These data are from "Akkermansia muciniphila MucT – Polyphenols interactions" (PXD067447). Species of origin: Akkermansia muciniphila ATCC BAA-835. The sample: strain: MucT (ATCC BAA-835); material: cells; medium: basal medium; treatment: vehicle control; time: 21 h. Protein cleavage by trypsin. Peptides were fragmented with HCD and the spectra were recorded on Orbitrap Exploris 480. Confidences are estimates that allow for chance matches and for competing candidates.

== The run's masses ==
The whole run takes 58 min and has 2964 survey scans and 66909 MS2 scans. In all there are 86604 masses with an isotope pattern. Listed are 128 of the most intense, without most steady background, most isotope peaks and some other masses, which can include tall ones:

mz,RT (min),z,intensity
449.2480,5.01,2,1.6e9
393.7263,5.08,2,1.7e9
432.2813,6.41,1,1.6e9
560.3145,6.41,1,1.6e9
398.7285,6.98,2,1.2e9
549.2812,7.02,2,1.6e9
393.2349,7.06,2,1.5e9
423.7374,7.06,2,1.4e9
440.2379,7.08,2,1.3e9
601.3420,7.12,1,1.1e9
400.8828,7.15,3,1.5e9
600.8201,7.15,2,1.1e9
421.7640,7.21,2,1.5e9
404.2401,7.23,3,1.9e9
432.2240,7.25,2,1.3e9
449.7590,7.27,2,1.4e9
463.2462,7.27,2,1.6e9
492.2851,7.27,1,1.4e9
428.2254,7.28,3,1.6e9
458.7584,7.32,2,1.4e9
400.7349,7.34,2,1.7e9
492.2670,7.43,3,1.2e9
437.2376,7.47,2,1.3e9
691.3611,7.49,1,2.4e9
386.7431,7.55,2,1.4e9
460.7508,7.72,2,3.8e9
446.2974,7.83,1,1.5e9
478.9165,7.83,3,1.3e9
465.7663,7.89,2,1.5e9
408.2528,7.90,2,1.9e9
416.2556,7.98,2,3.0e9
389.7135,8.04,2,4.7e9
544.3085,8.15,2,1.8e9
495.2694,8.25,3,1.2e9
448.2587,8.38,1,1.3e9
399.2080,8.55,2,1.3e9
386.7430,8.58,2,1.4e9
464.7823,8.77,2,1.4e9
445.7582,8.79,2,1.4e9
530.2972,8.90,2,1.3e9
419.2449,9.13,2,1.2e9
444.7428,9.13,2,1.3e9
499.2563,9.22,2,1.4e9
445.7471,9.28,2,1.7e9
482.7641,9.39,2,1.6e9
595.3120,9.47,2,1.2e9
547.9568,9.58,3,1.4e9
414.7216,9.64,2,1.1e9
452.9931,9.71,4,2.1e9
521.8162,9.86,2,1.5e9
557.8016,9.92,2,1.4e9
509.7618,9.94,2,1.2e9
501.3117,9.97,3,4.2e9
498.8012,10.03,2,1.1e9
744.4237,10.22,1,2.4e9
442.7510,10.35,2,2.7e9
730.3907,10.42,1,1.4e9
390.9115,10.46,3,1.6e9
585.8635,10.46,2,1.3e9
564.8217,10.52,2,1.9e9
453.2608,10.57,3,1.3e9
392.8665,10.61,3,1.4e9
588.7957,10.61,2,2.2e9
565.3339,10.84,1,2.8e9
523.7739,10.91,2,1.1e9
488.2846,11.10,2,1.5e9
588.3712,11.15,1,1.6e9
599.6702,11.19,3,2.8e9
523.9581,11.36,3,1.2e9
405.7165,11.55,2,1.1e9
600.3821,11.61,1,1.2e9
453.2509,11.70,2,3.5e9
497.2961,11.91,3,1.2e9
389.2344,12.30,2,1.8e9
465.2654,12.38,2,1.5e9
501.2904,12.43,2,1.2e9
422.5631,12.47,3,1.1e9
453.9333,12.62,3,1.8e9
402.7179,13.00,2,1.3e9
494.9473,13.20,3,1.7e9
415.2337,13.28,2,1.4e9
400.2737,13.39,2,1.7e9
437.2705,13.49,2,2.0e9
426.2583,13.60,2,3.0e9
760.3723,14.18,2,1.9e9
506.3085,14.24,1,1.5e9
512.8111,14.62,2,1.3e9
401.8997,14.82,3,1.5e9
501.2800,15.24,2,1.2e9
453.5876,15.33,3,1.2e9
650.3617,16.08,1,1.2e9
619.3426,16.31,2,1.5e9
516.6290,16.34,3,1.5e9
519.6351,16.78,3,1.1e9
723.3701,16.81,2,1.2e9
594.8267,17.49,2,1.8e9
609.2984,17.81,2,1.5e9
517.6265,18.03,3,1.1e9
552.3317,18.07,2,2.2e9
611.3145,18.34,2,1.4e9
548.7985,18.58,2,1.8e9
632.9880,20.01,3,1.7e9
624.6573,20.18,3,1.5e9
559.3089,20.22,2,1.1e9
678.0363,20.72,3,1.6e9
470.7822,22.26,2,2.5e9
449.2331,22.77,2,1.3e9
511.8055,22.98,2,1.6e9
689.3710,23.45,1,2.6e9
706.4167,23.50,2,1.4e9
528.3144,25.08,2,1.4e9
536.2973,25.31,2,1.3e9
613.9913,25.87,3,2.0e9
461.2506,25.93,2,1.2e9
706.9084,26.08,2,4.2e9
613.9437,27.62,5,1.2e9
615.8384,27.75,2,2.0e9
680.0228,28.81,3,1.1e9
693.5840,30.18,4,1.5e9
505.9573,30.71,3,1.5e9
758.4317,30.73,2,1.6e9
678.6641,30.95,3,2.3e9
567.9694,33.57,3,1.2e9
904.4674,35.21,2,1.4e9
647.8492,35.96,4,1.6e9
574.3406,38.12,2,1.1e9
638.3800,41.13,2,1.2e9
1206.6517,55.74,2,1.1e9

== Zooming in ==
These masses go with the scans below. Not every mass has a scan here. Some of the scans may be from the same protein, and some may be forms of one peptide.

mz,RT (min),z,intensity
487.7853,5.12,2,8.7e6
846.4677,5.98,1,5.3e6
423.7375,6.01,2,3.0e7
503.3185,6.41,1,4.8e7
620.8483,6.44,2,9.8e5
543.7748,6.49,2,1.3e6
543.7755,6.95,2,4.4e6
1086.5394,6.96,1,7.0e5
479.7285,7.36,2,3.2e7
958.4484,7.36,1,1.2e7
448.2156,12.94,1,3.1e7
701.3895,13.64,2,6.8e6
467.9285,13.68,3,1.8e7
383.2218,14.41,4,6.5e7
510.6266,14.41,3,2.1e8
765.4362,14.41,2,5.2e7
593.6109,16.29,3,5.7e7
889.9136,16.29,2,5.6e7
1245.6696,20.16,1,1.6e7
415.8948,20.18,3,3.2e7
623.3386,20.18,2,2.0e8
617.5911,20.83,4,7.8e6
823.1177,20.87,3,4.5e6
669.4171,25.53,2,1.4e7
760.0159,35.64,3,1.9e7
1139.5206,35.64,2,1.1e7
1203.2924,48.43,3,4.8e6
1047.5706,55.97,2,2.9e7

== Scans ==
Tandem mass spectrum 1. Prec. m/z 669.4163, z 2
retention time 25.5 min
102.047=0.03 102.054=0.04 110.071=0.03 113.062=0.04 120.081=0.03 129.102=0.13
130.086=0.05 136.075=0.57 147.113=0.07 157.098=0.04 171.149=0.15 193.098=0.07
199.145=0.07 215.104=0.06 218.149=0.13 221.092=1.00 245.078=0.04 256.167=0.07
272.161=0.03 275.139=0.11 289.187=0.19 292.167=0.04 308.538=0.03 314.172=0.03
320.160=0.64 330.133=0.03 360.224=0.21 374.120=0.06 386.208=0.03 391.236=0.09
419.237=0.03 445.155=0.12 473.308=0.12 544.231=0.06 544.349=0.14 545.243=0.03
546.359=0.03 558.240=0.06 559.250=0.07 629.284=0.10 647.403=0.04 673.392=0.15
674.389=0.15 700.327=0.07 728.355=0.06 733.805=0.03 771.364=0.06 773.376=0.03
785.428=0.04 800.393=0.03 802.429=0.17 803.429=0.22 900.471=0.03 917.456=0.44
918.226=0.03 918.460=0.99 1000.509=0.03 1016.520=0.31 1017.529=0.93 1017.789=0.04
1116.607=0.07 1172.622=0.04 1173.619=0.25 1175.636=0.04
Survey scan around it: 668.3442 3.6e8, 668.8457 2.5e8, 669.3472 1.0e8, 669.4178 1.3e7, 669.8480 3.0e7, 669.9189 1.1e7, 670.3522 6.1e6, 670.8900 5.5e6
Fragment ions: -
Peptide candidates: unknown
A peptide near this m/z would explain some peaks: YGVVDEEALAAAK (2+, m/z 668.34): 147.113 = y1+; 218.149 = y2+; 221.092 = b2+; 289.187 = y3+; 320.160 = b3+; 360.224 = y4+; 473.308 = y5+; 544.349 = y6+; 673.392 = y7+; 802.429 = y8+; 917.456 = y9+; 1016.520 = y10+; 1172.622 = y12+

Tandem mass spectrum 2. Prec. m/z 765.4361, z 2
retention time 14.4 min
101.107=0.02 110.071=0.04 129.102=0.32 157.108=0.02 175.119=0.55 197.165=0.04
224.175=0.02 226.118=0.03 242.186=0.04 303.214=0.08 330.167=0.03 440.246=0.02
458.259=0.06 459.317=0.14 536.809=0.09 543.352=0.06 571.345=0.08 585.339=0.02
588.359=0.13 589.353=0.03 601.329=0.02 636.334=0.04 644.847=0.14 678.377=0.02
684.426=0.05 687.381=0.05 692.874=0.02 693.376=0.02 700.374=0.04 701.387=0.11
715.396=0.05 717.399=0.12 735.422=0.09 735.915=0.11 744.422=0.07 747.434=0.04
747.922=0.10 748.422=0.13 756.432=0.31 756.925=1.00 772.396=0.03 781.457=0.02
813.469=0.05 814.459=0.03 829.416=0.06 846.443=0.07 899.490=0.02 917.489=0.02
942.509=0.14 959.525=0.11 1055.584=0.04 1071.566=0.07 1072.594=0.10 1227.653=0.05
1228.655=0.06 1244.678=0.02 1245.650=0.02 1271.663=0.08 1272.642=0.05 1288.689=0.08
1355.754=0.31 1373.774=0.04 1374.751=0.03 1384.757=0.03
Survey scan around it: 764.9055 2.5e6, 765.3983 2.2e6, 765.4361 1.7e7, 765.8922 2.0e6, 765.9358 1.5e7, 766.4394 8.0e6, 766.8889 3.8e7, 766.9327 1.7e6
Fragment ions: 175.119 = y1+; 303.214 = y2+; 459.317 = y3+; 588.359 = y4+; 717.399 = y5+; 846.443 = y6+; 959.525 = y7+; 536.809 = y8++; 601.329 = y9++; 1288.689 = y10+; 644.847 = y10++; 701.387 = y11++; 242.186 = b2+; 458.259 = b4+; 571.345 = b5+; 684.426 = b6+; 813.469 = b7+; 942.509 = b8+; 1071.566 = b9+; 1227.653 = b10+; 1355.754 = b11+; 678.377 = b11++; 157.108 = y1-H2O+; 700.374 = y5-NH3+; 829.416 = y6-NH3+; 1055.584 = y8-NH3+; 1271.663 = y10-NH3+; 636.334 = y10-NH3++; 1384.757 = y11-NH3+; 692.874 = y11-NH3++; 224.175 = b2-H2O+; 440.246 = b4-H2O+; 101.107 = a1+; 543.352 = a5+; 756.432 = parent-H2O++; 756.925 = parent-NH3++; 330.167 = int. LSE; 693.376 = y11-NH3++ iso1; 1228.655 = b10+ iso1
Peptide candidates: {"KLSEILEEERKR": "99%"}
Source protein: RNA polymerase sigma factor SigA (sigA, B2UM02)

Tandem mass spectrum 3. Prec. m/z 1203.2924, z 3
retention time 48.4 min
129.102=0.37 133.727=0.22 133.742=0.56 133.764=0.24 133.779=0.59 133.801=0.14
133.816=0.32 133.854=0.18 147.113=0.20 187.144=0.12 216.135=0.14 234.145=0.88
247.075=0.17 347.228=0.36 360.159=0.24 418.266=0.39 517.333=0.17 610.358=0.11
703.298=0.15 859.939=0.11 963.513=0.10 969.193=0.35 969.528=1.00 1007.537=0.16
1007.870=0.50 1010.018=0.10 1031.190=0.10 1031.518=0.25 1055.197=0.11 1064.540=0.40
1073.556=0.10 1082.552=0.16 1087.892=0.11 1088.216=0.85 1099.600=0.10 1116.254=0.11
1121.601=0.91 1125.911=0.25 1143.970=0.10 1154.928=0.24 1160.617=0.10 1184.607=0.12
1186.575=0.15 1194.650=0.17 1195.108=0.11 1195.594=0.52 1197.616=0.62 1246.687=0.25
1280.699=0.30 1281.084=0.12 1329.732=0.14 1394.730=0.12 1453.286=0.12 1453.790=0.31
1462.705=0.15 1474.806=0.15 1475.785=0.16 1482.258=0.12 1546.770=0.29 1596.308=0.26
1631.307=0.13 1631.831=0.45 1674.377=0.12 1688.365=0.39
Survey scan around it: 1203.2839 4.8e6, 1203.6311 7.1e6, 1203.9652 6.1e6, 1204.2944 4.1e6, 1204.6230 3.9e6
Fragment ions: 147.113 = y1+; 234.145 = y2+; 347.228 = y3+; 418.266 = y4+; 517.333 = y5+; 1474.806 = y13+; 1453.286 = y25++; 247.075 = b2+; 360.159 = b3+; 703.298 = b6+; 1462.705 = b12+; 859.939 = b14++; 1631.307 = b28++; 129.102 = y1-H2O+; 216.135 = y2-H2O+; 1121.601 = y20-NH3++; 1197.616 = parent-NH3+++; 1453.790 = y25++ iso1
Peptide candidates: {"MDILDDPVRMYLKQMGQVSLLTREEEVAISK": "90%"}
Source protein: RNA polymerase sigma factor SigA (sigA, B2UM02)

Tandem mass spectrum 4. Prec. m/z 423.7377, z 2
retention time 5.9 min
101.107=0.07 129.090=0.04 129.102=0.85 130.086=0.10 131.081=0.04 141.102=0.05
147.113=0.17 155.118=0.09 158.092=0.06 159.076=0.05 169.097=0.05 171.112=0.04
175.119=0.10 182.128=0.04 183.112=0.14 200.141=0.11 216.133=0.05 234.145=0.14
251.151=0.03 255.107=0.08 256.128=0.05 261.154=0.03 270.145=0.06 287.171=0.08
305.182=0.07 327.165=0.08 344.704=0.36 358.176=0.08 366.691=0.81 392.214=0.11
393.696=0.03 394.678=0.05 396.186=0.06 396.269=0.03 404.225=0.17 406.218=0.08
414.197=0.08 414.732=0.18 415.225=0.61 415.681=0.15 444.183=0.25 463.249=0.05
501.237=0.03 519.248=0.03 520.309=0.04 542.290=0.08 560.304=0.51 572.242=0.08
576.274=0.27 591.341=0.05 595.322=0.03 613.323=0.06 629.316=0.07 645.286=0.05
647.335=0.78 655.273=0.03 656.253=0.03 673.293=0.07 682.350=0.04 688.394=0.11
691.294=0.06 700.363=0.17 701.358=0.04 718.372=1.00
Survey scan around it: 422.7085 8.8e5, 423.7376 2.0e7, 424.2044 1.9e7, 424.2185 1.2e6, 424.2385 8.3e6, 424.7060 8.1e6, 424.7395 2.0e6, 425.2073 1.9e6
Fragment ions: 147.113 = y1+; 234.145 = y2+; 305.182 = y3+; 392.214 = y4+; 463.249 = y5+; 560.304 = y6+; 647.335 = y7+; 718.372 = y8+; 200.141 = b2+; 287.171 = b3+; 542.290 = b6+; 613.323 = b7+; 700.363 = b8+; 129.102 = y1-H2O+; 130.086 = y1-NH3+; 216.133 = y2-H2O+; 182.128 = b2-H2O+; 183.112 = b2-NH3+; 270.145 = b3-NH3+; 595.322 = b7-H2O+; 682.350 = b8-H2O+; 101.107 = a1+; 414.732 = parent-H2O++; 415.225 = parent-NH3++; 131.081 = int. AS-CO; 141.102 = int. PA-CO; 159.076 = int. AS; 169.097 = int. PA; 256.128 = int. ASP; 327.165 = int. ASPA; 414.197 = int. PASAS
Peptide candidates: {"KASPASASK": "99%"}
Source protein: RNA polymerase sigma factor SigA (sigA, B2UM02)
Looks chimeric with: DRGDQTR (2+, m/z 424.20): 175.119 = y1+; 404.225 = y3+; 444.183 = b4+; 519.248 = y4+; 572.242 = b5+; 576.274 = y5+; 673.293 = b6+

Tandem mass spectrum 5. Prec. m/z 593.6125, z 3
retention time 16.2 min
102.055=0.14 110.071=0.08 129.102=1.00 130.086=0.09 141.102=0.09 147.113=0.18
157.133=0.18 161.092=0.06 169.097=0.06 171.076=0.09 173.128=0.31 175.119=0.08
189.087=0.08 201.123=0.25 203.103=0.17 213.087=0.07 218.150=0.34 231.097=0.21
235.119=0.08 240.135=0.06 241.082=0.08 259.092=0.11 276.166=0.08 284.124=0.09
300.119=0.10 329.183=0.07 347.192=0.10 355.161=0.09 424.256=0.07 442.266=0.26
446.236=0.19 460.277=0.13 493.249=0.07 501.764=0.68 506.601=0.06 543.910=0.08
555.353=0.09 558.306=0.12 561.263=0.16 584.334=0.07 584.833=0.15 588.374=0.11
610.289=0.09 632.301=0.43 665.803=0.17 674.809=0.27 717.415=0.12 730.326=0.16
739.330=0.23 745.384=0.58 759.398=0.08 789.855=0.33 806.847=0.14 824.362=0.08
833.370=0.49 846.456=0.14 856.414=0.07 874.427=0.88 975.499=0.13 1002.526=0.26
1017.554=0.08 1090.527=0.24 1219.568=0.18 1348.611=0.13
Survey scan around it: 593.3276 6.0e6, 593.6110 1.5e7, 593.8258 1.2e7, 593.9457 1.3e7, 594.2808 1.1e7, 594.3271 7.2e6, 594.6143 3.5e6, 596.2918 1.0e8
Fragment ions: 147.113 = y1+; 218.150 = y2+; 347.192 = y3+; 460.277 = y4+; 588.374 = y5+; 717.415 = y6+; 846.456 = y7+; 975.499 = y8+; 1090.527 = y9+; 1219.568 = y10+; 610.289 = y10++; 1348.611 = y11+; 674.809 = y11++; 739.330 = y12++; 789.855 = y13++; 833.370 = y14++; 201.123 = b2+; 129.102 = y1-H2O+; 130.086 = y1-NH3+; 329.183 = y3-H2O+; 442.266 = y4-H2O+; 665.803 = y11-H2O++; 730.326 = y12-H2O++; 824.362 = y14-H2O++; 173.128 = a2+; 102.055 = imm(E)
Peptide candidates: {"ISTEEEDEEEKLEAK": "99%"}
Source protein: RNA polymerase sigma factor SigA (sigA, B2UM02)

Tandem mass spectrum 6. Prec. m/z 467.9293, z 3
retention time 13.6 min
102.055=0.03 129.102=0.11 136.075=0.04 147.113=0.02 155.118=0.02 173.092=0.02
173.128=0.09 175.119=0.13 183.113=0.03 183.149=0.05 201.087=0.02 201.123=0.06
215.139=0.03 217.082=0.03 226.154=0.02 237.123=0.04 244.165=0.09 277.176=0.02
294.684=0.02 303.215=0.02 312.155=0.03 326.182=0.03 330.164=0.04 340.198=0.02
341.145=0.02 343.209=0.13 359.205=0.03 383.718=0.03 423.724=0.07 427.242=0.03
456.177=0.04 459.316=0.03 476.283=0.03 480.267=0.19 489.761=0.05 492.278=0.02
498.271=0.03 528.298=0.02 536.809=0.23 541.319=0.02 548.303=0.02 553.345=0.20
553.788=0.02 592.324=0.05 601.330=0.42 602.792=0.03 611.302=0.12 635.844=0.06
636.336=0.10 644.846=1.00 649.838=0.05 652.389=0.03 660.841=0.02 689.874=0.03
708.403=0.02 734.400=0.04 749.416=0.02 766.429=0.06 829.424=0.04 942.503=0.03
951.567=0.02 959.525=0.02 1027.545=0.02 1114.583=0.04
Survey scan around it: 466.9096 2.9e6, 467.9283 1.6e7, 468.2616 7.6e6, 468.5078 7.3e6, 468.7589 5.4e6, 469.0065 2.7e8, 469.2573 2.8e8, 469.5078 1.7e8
Against scan 2, this peptide measures about 128.09 Da lighter. Recurring here: scan 2's y1+, y2+, y3+, y7+, y8++, y9++ and y10++. Shifted by that mass: scan 2's b4+ to 330.164 (b3+ here).
Fragment ions: 175.119 = y1+; 303.215 = y2+; 459.316 = y3+; 294.684 = y4++; 359.205 = y5++; 423.724 = y6++; 959.525 = y7+; 480.267 = y7++; 536.809 = y8++; 601.330 = y9++; 644.846 = y10++; 201.123 = b2+; 330.164 = b3+; 829.424 = y6-NH3+; 942.503 = y7-NH3+; 528.298 = y8-NH3++; 592.324 = y9-H2O++; 635.844 = y10-H2O++; 636.336 = y10-NH3++; 183.113 = b2-H2O+; 312.155 = b3-H2O+; 173.128 = a2+; 217.082 = int. SE; 102.055 = imm(E)
Peptide candidates: {"LSEILEEERKR": "99%"}
Source protein: RNA polymerase sigma factor SigA (sigA, B2UM02)

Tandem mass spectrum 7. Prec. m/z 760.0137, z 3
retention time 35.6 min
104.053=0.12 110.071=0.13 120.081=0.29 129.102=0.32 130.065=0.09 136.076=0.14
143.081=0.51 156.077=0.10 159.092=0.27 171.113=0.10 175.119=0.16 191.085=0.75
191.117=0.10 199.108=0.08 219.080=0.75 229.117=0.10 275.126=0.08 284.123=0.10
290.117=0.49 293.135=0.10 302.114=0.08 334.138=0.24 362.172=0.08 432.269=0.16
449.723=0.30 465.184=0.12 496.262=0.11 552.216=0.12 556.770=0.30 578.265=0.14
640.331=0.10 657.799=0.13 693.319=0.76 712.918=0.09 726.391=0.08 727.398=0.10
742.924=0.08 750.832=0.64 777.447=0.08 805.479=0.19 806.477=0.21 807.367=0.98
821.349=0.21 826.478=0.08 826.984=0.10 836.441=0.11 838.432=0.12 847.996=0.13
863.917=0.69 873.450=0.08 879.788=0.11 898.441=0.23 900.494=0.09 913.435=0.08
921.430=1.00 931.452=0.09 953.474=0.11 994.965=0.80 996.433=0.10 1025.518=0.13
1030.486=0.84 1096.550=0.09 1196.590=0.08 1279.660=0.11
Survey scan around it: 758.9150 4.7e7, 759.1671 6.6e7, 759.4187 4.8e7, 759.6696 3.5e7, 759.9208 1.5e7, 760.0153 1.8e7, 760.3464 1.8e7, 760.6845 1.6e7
Fragment ions: 175.119 = y1+; 432.269 = y3+; 898.441 = y7+; 449.723 = y7++; 556.770 = y9++; 657.799 = y11++; 693.319 = y12++; 750.832 = y13++; 807.367 = y14++; 863.917 = y15++; 921.430 = y16++; 994.965 = y17++; 1030.486 = y18++; 219.080 = b2+; 290.117 = b3+; 552.216 = b5+; 996.433 = y8-NH3+; 191.085 = a2+; 229.117 = int. DI; 334.138 = int. AFD; 104.053 = imm(M); 120.081 = imm(F); 136.076 = imm(Y)
Peptide candidates: {"SMAFDIIDASDVDSYTDRTR": "99%"}
Source protein: RNA polymerase sigma factor SigA (sigA, B2UM02)
Looks chimeric with: TPYFGVDKEGGTGVNSSAPIRNSGVWDALNELGDHH (5+, m/z 760.17): 156.077 = y1+; 199.108 = b2+; 293.135 = y2+; 362.172 = b3+; 465.184 = y4+; 578.265 = y5+; 821.349 = y7+

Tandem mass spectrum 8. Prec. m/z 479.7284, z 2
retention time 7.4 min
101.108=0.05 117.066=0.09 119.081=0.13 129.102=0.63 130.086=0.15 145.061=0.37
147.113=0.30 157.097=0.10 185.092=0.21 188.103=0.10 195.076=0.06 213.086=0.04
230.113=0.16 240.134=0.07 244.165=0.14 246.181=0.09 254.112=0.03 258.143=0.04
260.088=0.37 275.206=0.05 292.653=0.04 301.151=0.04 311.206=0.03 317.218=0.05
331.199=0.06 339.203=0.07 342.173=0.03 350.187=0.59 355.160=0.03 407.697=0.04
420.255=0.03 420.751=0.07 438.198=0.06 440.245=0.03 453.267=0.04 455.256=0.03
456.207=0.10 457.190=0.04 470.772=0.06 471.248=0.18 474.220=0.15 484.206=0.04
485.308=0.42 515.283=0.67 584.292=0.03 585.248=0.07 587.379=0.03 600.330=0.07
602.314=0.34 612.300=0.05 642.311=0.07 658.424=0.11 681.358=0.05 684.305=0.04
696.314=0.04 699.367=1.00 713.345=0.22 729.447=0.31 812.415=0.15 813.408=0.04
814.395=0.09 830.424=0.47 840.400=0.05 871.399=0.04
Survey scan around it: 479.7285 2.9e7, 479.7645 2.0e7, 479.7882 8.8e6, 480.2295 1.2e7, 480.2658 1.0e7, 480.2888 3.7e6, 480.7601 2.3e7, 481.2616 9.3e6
Fragment ions: 147.113 = y1+; 244.165 = y2+; 331.199 = y3+; 515.283 = y5+; 258.143 = y5++; 602.314 = y6+; 699.367 = y7+; 350.187 = y7++; 814.395 = y8+; 407.697 = y8++; 145.061 = b2+; 260.088 = b3+; 129.102 = y1-H2O+; 130.086 = y1-NH3+; 292.653 = y6-H2O++; 681.358 = y7-H2O+; 117.066 = a2+; 157.097 = int. PS-CO; 185.092 = int. PS; 213.086 = int. DP; 456.207 = int. PSPSS; 101.108 = imm(K)
Peptide candidates: {"SGDPSPSSPK": "99%"}
Source protein: RNA polymerase sigma factor SigA (sigA, B2UM02)
Looks chimeric with: KTEDPAAVK (2+, m/z 479.76): 246.181 = y2+; 317.218 = y3+; 474.220 = b4+; 485.308 = y5+; 600.330 = y6+; 642.311 = b6+; 713.345 = b7+; 812.415 = b8+; 830.424 = y8+

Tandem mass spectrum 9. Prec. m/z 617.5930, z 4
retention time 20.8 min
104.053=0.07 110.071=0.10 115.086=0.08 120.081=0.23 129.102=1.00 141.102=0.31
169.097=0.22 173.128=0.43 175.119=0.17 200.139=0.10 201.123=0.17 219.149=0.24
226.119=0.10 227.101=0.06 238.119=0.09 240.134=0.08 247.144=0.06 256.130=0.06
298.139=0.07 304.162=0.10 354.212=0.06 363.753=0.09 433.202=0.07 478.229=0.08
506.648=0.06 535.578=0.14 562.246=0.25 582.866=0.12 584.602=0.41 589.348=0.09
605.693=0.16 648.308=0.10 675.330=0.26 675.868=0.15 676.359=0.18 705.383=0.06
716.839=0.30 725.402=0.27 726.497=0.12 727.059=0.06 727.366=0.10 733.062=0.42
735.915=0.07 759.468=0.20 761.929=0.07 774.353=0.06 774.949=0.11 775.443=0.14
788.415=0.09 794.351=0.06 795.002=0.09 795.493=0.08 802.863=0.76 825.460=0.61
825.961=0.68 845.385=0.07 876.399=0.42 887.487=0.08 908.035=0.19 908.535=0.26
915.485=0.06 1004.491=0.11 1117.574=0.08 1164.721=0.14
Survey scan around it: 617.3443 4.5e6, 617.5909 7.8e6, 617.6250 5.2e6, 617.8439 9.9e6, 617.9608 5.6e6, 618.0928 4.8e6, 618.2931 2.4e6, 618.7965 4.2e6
Fragment ions: 175.119 = y1+; 304.162 = y2+; 433.202 = y3+; 562.246 = y4+; 675.330 = y5+; 788.415 = y6+; 1004.491 = y8+; 1117.574 = y9+; 735.915 = y12++; 915.485 = y15++; 733.062 = y19+++; 247.144 = b6-NH3++; 115.086 = a2+
Peptide candidates: {"AAKPAAKEETPKKLSEILEEER": "99%"}
Source protein: RNA polymerase sigma factor SigA (sigA, B2UM02)

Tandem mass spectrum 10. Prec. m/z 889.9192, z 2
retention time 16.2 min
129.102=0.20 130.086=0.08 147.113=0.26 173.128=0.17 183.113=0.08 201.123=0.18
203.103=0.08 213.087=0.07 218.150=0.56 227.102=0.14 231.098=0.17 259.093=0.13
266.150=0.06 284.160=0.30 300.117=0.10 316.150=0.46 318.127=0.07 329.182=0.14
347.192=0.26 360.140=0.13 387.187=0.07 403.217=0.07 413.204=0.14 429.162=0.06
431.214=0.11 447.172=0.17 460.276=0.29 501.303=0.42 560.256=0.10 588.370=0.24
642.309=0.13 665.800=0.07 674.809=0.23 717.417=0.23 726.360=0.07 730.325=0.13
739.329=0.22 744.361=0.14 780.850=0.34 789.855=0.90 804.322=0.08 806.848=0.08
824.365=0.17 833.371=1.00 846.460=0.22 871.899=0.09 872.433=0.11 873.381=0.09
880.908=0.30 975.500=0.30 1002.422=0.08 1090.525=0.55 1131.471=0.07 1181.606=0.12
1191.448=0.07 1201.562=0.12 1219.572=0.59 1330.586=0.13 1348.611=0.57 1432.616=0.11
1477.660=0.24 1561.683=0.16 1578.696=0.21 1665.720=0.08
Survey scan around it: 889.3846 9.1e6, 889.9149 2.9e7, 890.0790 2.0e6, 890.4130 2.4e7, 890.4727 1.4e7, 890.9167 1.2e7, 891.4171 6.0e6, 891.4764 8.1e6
The same neutral mass as scan 5, at another charge and at about the same time. The peaks in common include scan 5's y8+, y9+, y10+, y11+, y11++, y12++, y13++ and y14++.
Fragment ions: 147.113 = y1+; 218.150 = y2+; 347.192 = y3+; 460.276 = y4+; 588.370 = y5+; 717.417 = y6+; 846.460 = y7+; 975.500 = y8+; 1090.525 = y9+; 1219.572 = y10+; 1348.611 = y11+; 674.809 = y11++; 1477.660 = y12+; 739.329 = y12++; 1578.696 = y13+; 789.855 = y13++; 1665.720 = y14+; 833.371 = y14++; 201.123 = b2+; 431.214 = b4+; 560.256 = b5+; 804.322 = b7+; 1191.448 = b10+; 1561.683 = b13+; 129.102 = y1-H2O+; 130.086 = y1-NH3+; 329.182 = y3-H2O+; 1201.562 = y10-H2O+; 665.800 = y11-H2O++; 730.325 = y12-H2O++; 780.850 = y13-H2O++; 824.365 = y14-H2O++; 183.113 = b2-H2O+; 284.160 = b3-H2O+; 413.204 = b4-H2O+; 173.128 = a2+; 403.217 = a4+; 880.908 = parent-H2O++; 203.103 = int. TE-CO; 213.087 = int. TE-H2O; 231.098 = int. TE; 259.093 = int. EE; 300.117 = int. STE-H2O; 318.127 = int. STE; 360.140 = int. TEE
Peptide candidates: {"ISTEEEDEEEKLEAK": "90%"}
Source protein: RNA polymerase sigma factor SigA (sigA, B2UM02)
Looks chimeric with: SEETASETAETPASAPEA (2+, m/z 889.39): 316.150 = y3+; 387.187 = y4+; 447.172 = b4+; 642.309 = y7+

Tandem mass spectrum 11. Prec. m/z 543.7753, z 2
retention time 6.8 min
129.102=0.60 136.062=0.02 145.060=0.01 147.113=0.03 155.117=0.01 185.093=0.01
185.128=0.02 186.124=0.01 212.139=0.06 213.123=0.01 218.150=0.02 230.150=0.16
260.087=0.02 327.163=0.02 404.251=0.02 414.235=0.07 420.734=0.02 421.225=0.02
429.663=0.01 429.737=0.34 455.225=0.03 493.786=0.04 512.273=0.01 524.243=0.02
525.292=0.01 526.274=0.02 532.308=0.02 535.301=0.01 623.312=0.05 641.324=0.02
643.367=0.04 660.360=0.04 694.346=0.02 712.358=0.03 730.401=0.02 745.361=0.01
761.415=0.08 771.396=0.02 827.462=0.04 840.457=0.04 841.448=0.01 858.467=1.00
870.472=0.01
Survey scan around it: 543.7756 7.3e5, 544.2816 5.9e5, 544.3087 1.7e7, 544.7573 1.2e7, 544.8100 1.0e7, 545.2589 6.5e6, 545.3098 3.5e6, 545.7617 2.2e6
Compared with scan 8, the neutral mass is about 128.09 Da heavier. Recurring here: scan 8's b2+, b3+ and y1+. Shifted by that mass, divided by the ion's charge: that scan's y5+ to 643.367 (y6+ here), y6+ to 730.401 (y7+ here), y7+ to 827.462 (y8+ here), y7++ to 414.235 (y8++ here).
Fragment ions: 147.113 = y1+; 643.367 = y6+; 730.401 = y7+; 827.462 = y8+; 414.235 = y8++; 145.060 = b2+; 260.087 = b3+; 129.102 = y1-H2O+
Peptide candidates: {"SGDPSPSSPKK": "90%"}
Source protein: RNA polymerase sigma factor SigA (sigA, B2UM02)
Looks chimeric with: TKPTQQSVAK (2+, m/z 544.31): 218.150 = y2+; 230.150 = b2+; 404.251 = y4+; 532.308 = y5+; 761.415 = y7+; 771.396 = b7+; 858.467 = y8+; 870.472 = b8+

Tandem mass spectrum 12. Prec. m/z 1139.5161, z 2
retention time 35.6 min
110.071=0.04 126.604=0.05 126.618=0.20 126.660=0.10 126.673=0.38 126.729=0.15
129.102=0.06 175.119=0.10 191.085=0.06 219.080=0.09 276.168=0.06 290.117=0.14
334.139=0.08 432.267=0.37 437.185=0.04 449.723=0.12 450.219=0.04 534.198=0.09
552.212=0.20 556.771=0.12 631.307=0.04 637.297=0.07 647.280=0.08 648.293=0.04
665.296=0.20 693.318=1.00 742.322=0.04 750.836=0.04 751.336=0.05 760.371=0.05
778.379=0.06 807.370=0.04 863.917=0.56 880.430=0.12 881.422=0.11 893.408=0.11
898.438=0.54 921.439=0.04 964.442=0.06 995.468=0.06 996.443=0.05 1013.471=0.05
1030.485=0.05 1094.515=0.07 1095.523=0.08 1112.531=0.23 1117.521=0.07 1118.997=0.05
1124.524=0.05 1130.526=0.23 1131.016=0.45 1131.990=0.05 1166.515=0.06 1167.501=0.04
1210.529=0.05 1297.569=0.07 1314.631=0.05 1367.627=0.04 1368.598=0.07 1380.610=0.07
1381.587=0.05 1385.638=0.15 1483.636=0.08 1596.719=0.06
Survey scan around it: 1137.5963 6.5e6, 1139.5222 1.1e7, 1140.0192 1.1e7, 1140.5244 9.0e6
The same neutral mass as scan 7, at another charge and at about the same time. Shared peaks include scan 7's y3+, y7+, y12++, y13++, y14++, y15++, y16++ and y18++.
Fragment ions: 175.119 = y1+; 276.168 = y2+; 432.267 = y3+; 898.438 = y7+; 1013.471 = y8+; 1112.531 = y9+; 1385.638 = y12+; 693.318 = y12++; 750.836 = y13++; 807.370 = y14++; 863.917 = y15++; 921.439 = y16++; 1030.485 = y18++; 219.080 = b2+; 290.117 = b3+; 437.185 = b4+; 552.212 = b5+; 665.296 = b6+; 778.379 = b7+; 893.408 = b8+; 964.442 = b9+; 1166.515 = b11+; 1380.610 = b13+; 631.307 = y5-NH3+; 880.430 = y7-H2O+; 881.422 = y7-NH3+; 995.468 = y8-H2O+; 996.443 = y8-NH3+; 1094.515 = y9-H2O+; 1095.523 = y9-NH3+; 1210.529 = y10-NH3+; 1297.569 = y11-NH3+; 1367.627 = y12-H2O+; 1368.598 = y12-NH3+; 1483.636 = y13-NH3+; 742.322 = y13-NH3++; 1596.719 = y14-NH3+; 534.198 = b5-H2O+; 647.280 = b6-H2O+; 760.371 = b7-H2O+; 191.085 = a2+; 1130.526 = parent-H2O++; 1131.016 = parent-NH3++; 334.139 = int. AFD; 751.336 = y13++ iso1
Peptide candidates: {"SMAFDIIDASDVDSYTDRTR": "99%"}
Source protein: RNA polymerase sigma factor SigA (sigA, B2UM02)

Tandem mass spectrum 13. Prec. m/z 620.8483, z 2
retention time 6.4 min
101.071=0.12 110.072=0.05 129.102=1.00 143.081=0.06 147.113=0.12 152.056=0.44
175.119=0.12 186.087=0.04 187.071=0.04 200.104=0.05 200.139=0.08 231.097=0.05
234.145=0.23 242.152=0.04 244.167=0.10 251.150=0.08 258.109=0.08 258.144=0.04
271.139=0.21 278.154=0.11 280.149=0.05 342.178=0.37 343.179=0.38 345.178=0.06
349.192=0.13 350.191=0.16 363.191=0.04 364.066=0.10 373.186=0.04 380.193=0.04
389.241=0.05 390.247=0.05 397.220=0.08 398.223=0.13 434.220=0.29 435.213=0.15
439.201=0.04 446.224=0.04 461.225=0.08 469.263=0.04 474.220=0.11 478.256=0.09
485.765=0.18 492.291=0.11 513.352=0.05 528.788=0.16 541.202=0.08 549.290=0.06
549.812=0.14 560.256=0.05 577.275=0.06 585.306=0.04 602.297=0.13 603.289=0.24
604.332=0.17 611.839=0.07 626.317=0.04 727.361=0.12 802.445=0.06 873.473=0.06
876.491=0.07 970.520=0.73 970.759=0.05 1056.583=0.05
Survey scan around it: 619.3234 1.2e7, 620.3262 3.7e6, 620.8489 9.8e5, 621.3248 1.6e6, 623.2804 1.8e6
Fragment ions: 147.113 = y1+; 244.167 = y2+; 873.473 = y8+; 970.520 = y9+; 485.765 = y9++; 549.812 = y10++; 143.081 = b2+; 129.102 = y1-H2O+; 492.291 = b6-H2O+; 611.839 = parent-H2O++; 626.317 = int. PAAKEE
Peptide candidates: {"AAKPAAKEETPK": "99%"}
Source protein: RNA polymerase sigma factor SigA (sigA, B2UM02)

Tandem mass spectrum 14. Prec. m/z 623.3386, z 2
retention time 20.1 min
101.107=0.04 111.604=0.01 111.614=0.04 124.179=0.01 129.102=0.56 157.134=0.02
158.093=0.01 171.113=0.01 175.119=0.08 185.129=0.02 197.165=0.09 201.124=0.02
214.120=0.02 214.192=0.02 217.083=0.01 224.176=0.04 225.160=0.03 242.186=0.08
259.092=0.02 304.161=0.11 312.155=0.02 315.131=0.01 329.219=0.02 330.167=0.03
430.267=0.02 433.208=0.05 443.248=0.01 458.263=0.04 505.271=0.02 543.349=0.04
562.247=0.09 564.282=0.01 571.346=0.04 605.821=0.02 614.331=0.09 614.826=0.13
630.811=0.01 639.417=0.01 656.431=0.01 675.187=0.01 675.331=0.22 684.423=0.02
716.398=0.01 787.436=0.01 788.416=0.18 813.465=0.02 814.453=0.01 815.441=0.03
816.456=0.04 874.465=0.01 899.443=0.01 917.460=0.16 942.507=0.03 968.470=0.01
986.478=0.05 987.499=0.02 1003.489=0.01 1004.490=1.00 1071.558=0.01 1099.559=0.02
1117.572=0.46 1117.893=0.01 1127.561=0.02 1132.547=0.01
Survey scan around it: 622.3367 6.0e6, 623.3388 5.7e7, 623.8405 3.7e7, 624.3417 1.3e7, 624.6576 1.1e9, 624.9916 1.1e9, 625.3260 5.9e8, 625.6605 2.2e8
Compared with scan 2, the neutral mass is about 284.19 Da lighter. The peaks in common include that scan's b2+, b4+, b5+, b6+, b7+, b8+, b9+ and y1+. Shifted by that mass: scan 2's y4+ to 304.161 (y2+ here), y5+ to 433.208 (y3+ here), y6+ to 562.247 (y4+ here), y7+ to 675.331 (y5+ here), y10+ to 1004.490 (y8+ here).
Fragment ions: 175.119 = y1+; 304.161 = y2+; 433.208 = y3+; 562.247 = y4+; 675.331 = y5+; 788.416 = y6+; 917.460 = y7+; 1004.490 = y8+; 1117.572 = y9+; 242.186 = b2+; 329.219 = b3+; 458.263 = b4+; 571.346 = b5+; 684.423 = b6+; 813.465 = b7+; 942.507 = b8+; 1071.558 = b9+; 158.093 = y1-NH3+; 899.443 = y7-H2O+; 986.478 = y8-H2O+; 1099.559 = y9-H2O+; 224.176 = b2-H2O+; 225.160 = b2-NH3+; 101.107 = a1+; 214.192 = a2+; 430.267 = a4+; 543.349 = a5+; 656.431 = a6+; 614.331 = parent-H2O++; 614.826 = parent-NH3++; 201.124 = int. LS; 217.083 = int. SE; 259.092 = int. EE; 312.155 = int. LSE-H2O; 330.167 = int. LSE; 443.248 = int. LSEI
Peptide candidates: {"KLSEILEEER": "99%"}
Source protein: RNA polymerase sigma factor SigA (sigA, B2UM02)

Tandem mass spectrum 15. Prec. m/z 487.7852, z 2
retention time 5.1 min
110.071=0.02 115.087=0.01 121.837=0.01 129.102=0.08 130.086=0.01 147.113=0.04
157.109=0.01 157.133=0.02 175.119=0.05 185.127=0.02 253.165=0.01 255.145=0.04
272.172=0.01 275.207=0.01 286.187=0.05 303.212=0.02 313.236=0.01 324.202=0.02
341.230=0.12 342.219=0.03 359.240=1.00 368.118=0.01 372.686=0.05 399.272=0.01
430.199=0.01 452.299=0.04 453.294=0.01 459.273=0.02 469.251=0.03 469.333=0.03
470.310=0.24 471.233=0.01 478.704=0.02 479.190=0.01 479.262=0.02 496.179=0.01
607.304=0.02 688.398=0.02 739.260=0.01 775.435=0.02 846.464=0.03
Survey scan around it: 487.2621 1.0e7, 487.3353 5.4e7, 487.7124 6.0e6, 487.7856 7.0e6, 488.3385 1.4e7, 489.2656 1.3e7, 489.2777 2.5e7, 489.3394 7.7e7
Compared with scan 4, the neutral mass is about 128.09 Da heavier. Recurring here: scan 4's y1+. Moved by the same mass: scan 4's y6+ to 688.398 (y7+ here), y7+ to 775.435 (y8+ here), y8+ to 846.464 (y9+ here).
Fragment ions: 147.113 = y1+; 275.207 = y2+; 688.398 = y7+; 775.435 = y8+; 846.464 = y9+; 129.102 = y1-H2O+; 130.086 = y1-NH3+
Peptide candidates: {"KASPASASKK": "85%"}
Source protein: RNA polymerase sigma factor SigA (sigA, B2UM02)

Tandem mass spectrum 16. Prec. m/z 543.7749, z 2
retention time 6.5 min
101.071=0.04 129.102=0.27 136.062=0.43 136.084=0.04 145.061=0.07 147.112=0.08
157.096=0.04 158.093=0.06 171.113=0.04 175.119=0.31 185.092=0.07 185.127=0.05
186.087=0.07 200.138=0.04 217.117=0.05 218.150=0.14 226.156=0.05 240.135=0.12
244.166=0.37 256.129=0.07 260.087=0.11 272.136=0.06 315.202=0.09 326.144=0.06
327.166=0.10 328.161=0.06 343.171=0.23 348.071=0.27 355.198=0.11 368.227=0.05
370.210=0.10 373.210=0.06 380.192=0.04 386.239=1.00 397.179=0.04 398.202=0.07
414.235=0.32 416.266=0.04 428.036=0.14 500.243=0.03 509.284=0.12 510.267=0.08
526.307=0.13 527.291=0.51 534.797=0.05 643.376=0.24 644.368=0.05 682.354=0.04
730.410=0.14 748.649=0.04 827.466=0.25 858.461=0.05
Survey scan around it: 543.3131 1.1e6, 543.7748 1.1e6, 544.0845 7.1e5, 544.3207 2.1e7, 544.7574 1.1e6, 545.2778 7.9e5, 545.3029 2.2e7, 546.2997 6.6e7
The same precursor as scan 11 and at about the same time. Recurring here: scan 11's b2+, b3+, y1+, y6+, y7+, y8+ and y8++.
Fragment ions: 147.112 = y1+; 643.376 = y6+; 730.410 = y7+; 827.466 = y8+; 414.235 = y8++; 145.061 = b2+; 260.087 = b3+; 129.102 = y1-H2O+
Peptide candidates: {"SGDPSPSSPKK": "90%", "SGDPSPSSKPK": "10%"}
Two adjacent residues could be the other way round.
Source protein: RNA polymerase sigma factor SigA (sigA, B2UM02)

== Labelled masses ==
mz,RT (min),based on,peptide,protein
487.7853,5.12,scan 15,KASPASASKK,sigA
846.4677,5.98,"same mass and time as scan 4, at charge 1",KASPASASK,sigA
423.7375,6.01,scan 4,KASPASASK,sigA
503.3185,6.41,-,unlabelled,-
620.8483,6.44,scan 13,AAKPAAKEETPK,sigA
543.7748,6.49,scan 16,SGDPSPSSPKK,sigA
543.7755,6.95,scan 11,SGDPSPSSPKK,sigA
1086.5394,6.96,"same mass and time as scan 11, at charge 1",SGDPSPSSPKK,sigA
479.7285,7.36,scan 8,SGDPSPSSPK,sigA
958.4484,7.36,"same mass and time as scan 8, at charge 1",SGDPSPSSPK,sigA
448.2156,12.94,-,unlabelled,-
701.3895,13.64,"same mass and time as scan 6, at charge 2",LSEILEEERKR,sigA
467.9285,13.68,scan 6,LSEILEEERKR,sigA
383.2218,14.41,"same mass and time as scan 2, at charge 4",KLSEILEEERKR,sigA
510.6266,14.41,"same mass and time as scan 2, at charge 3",KLSEILEEERKR,sigA
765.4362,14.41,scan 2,KLSEILEEERKR,sigA
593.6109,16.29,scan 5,ISTEEEDEEEKLEAK,sigA
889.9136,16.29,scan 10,ISTEEEDEEEKLEAK,sigA
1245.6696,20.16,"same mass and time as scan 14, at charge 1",KLSEILEEER,sigA
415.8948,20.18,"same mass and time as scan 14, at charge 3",KLSEILEEER,sigA
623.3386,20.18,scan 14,KLSEILEEER,sigA
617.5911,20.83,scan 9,AAKPAAKEETPKKLSEILEEER,sigA
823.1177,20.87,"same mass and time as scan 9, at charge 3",AAKPAAKEETPKKLSEILEEER,sigA
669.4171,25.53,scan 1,unlabelled,-
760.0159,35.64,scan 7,SMAFDIIDASDVDSYTDRTR,sigA
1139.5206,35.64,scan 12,SMAFDIIDASDVDSYTDRTR,sigA
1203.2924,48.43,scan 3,MDILDDPVRMYLKQMGQVSLLTREEEVAISK,sigA
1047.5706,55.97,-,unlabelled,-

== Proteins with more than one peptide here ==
- Scans 2, 3, 4, 5, 6, 7, 8, 9, 10, 11, 12, 13, 14, 15 and 16: 12 peptides of RNA polymerase sigma factor SigA (sigA, B2UM02). These scans cover residues 4-14, 75-84, 119-142 and 202-267 of its 688 residues.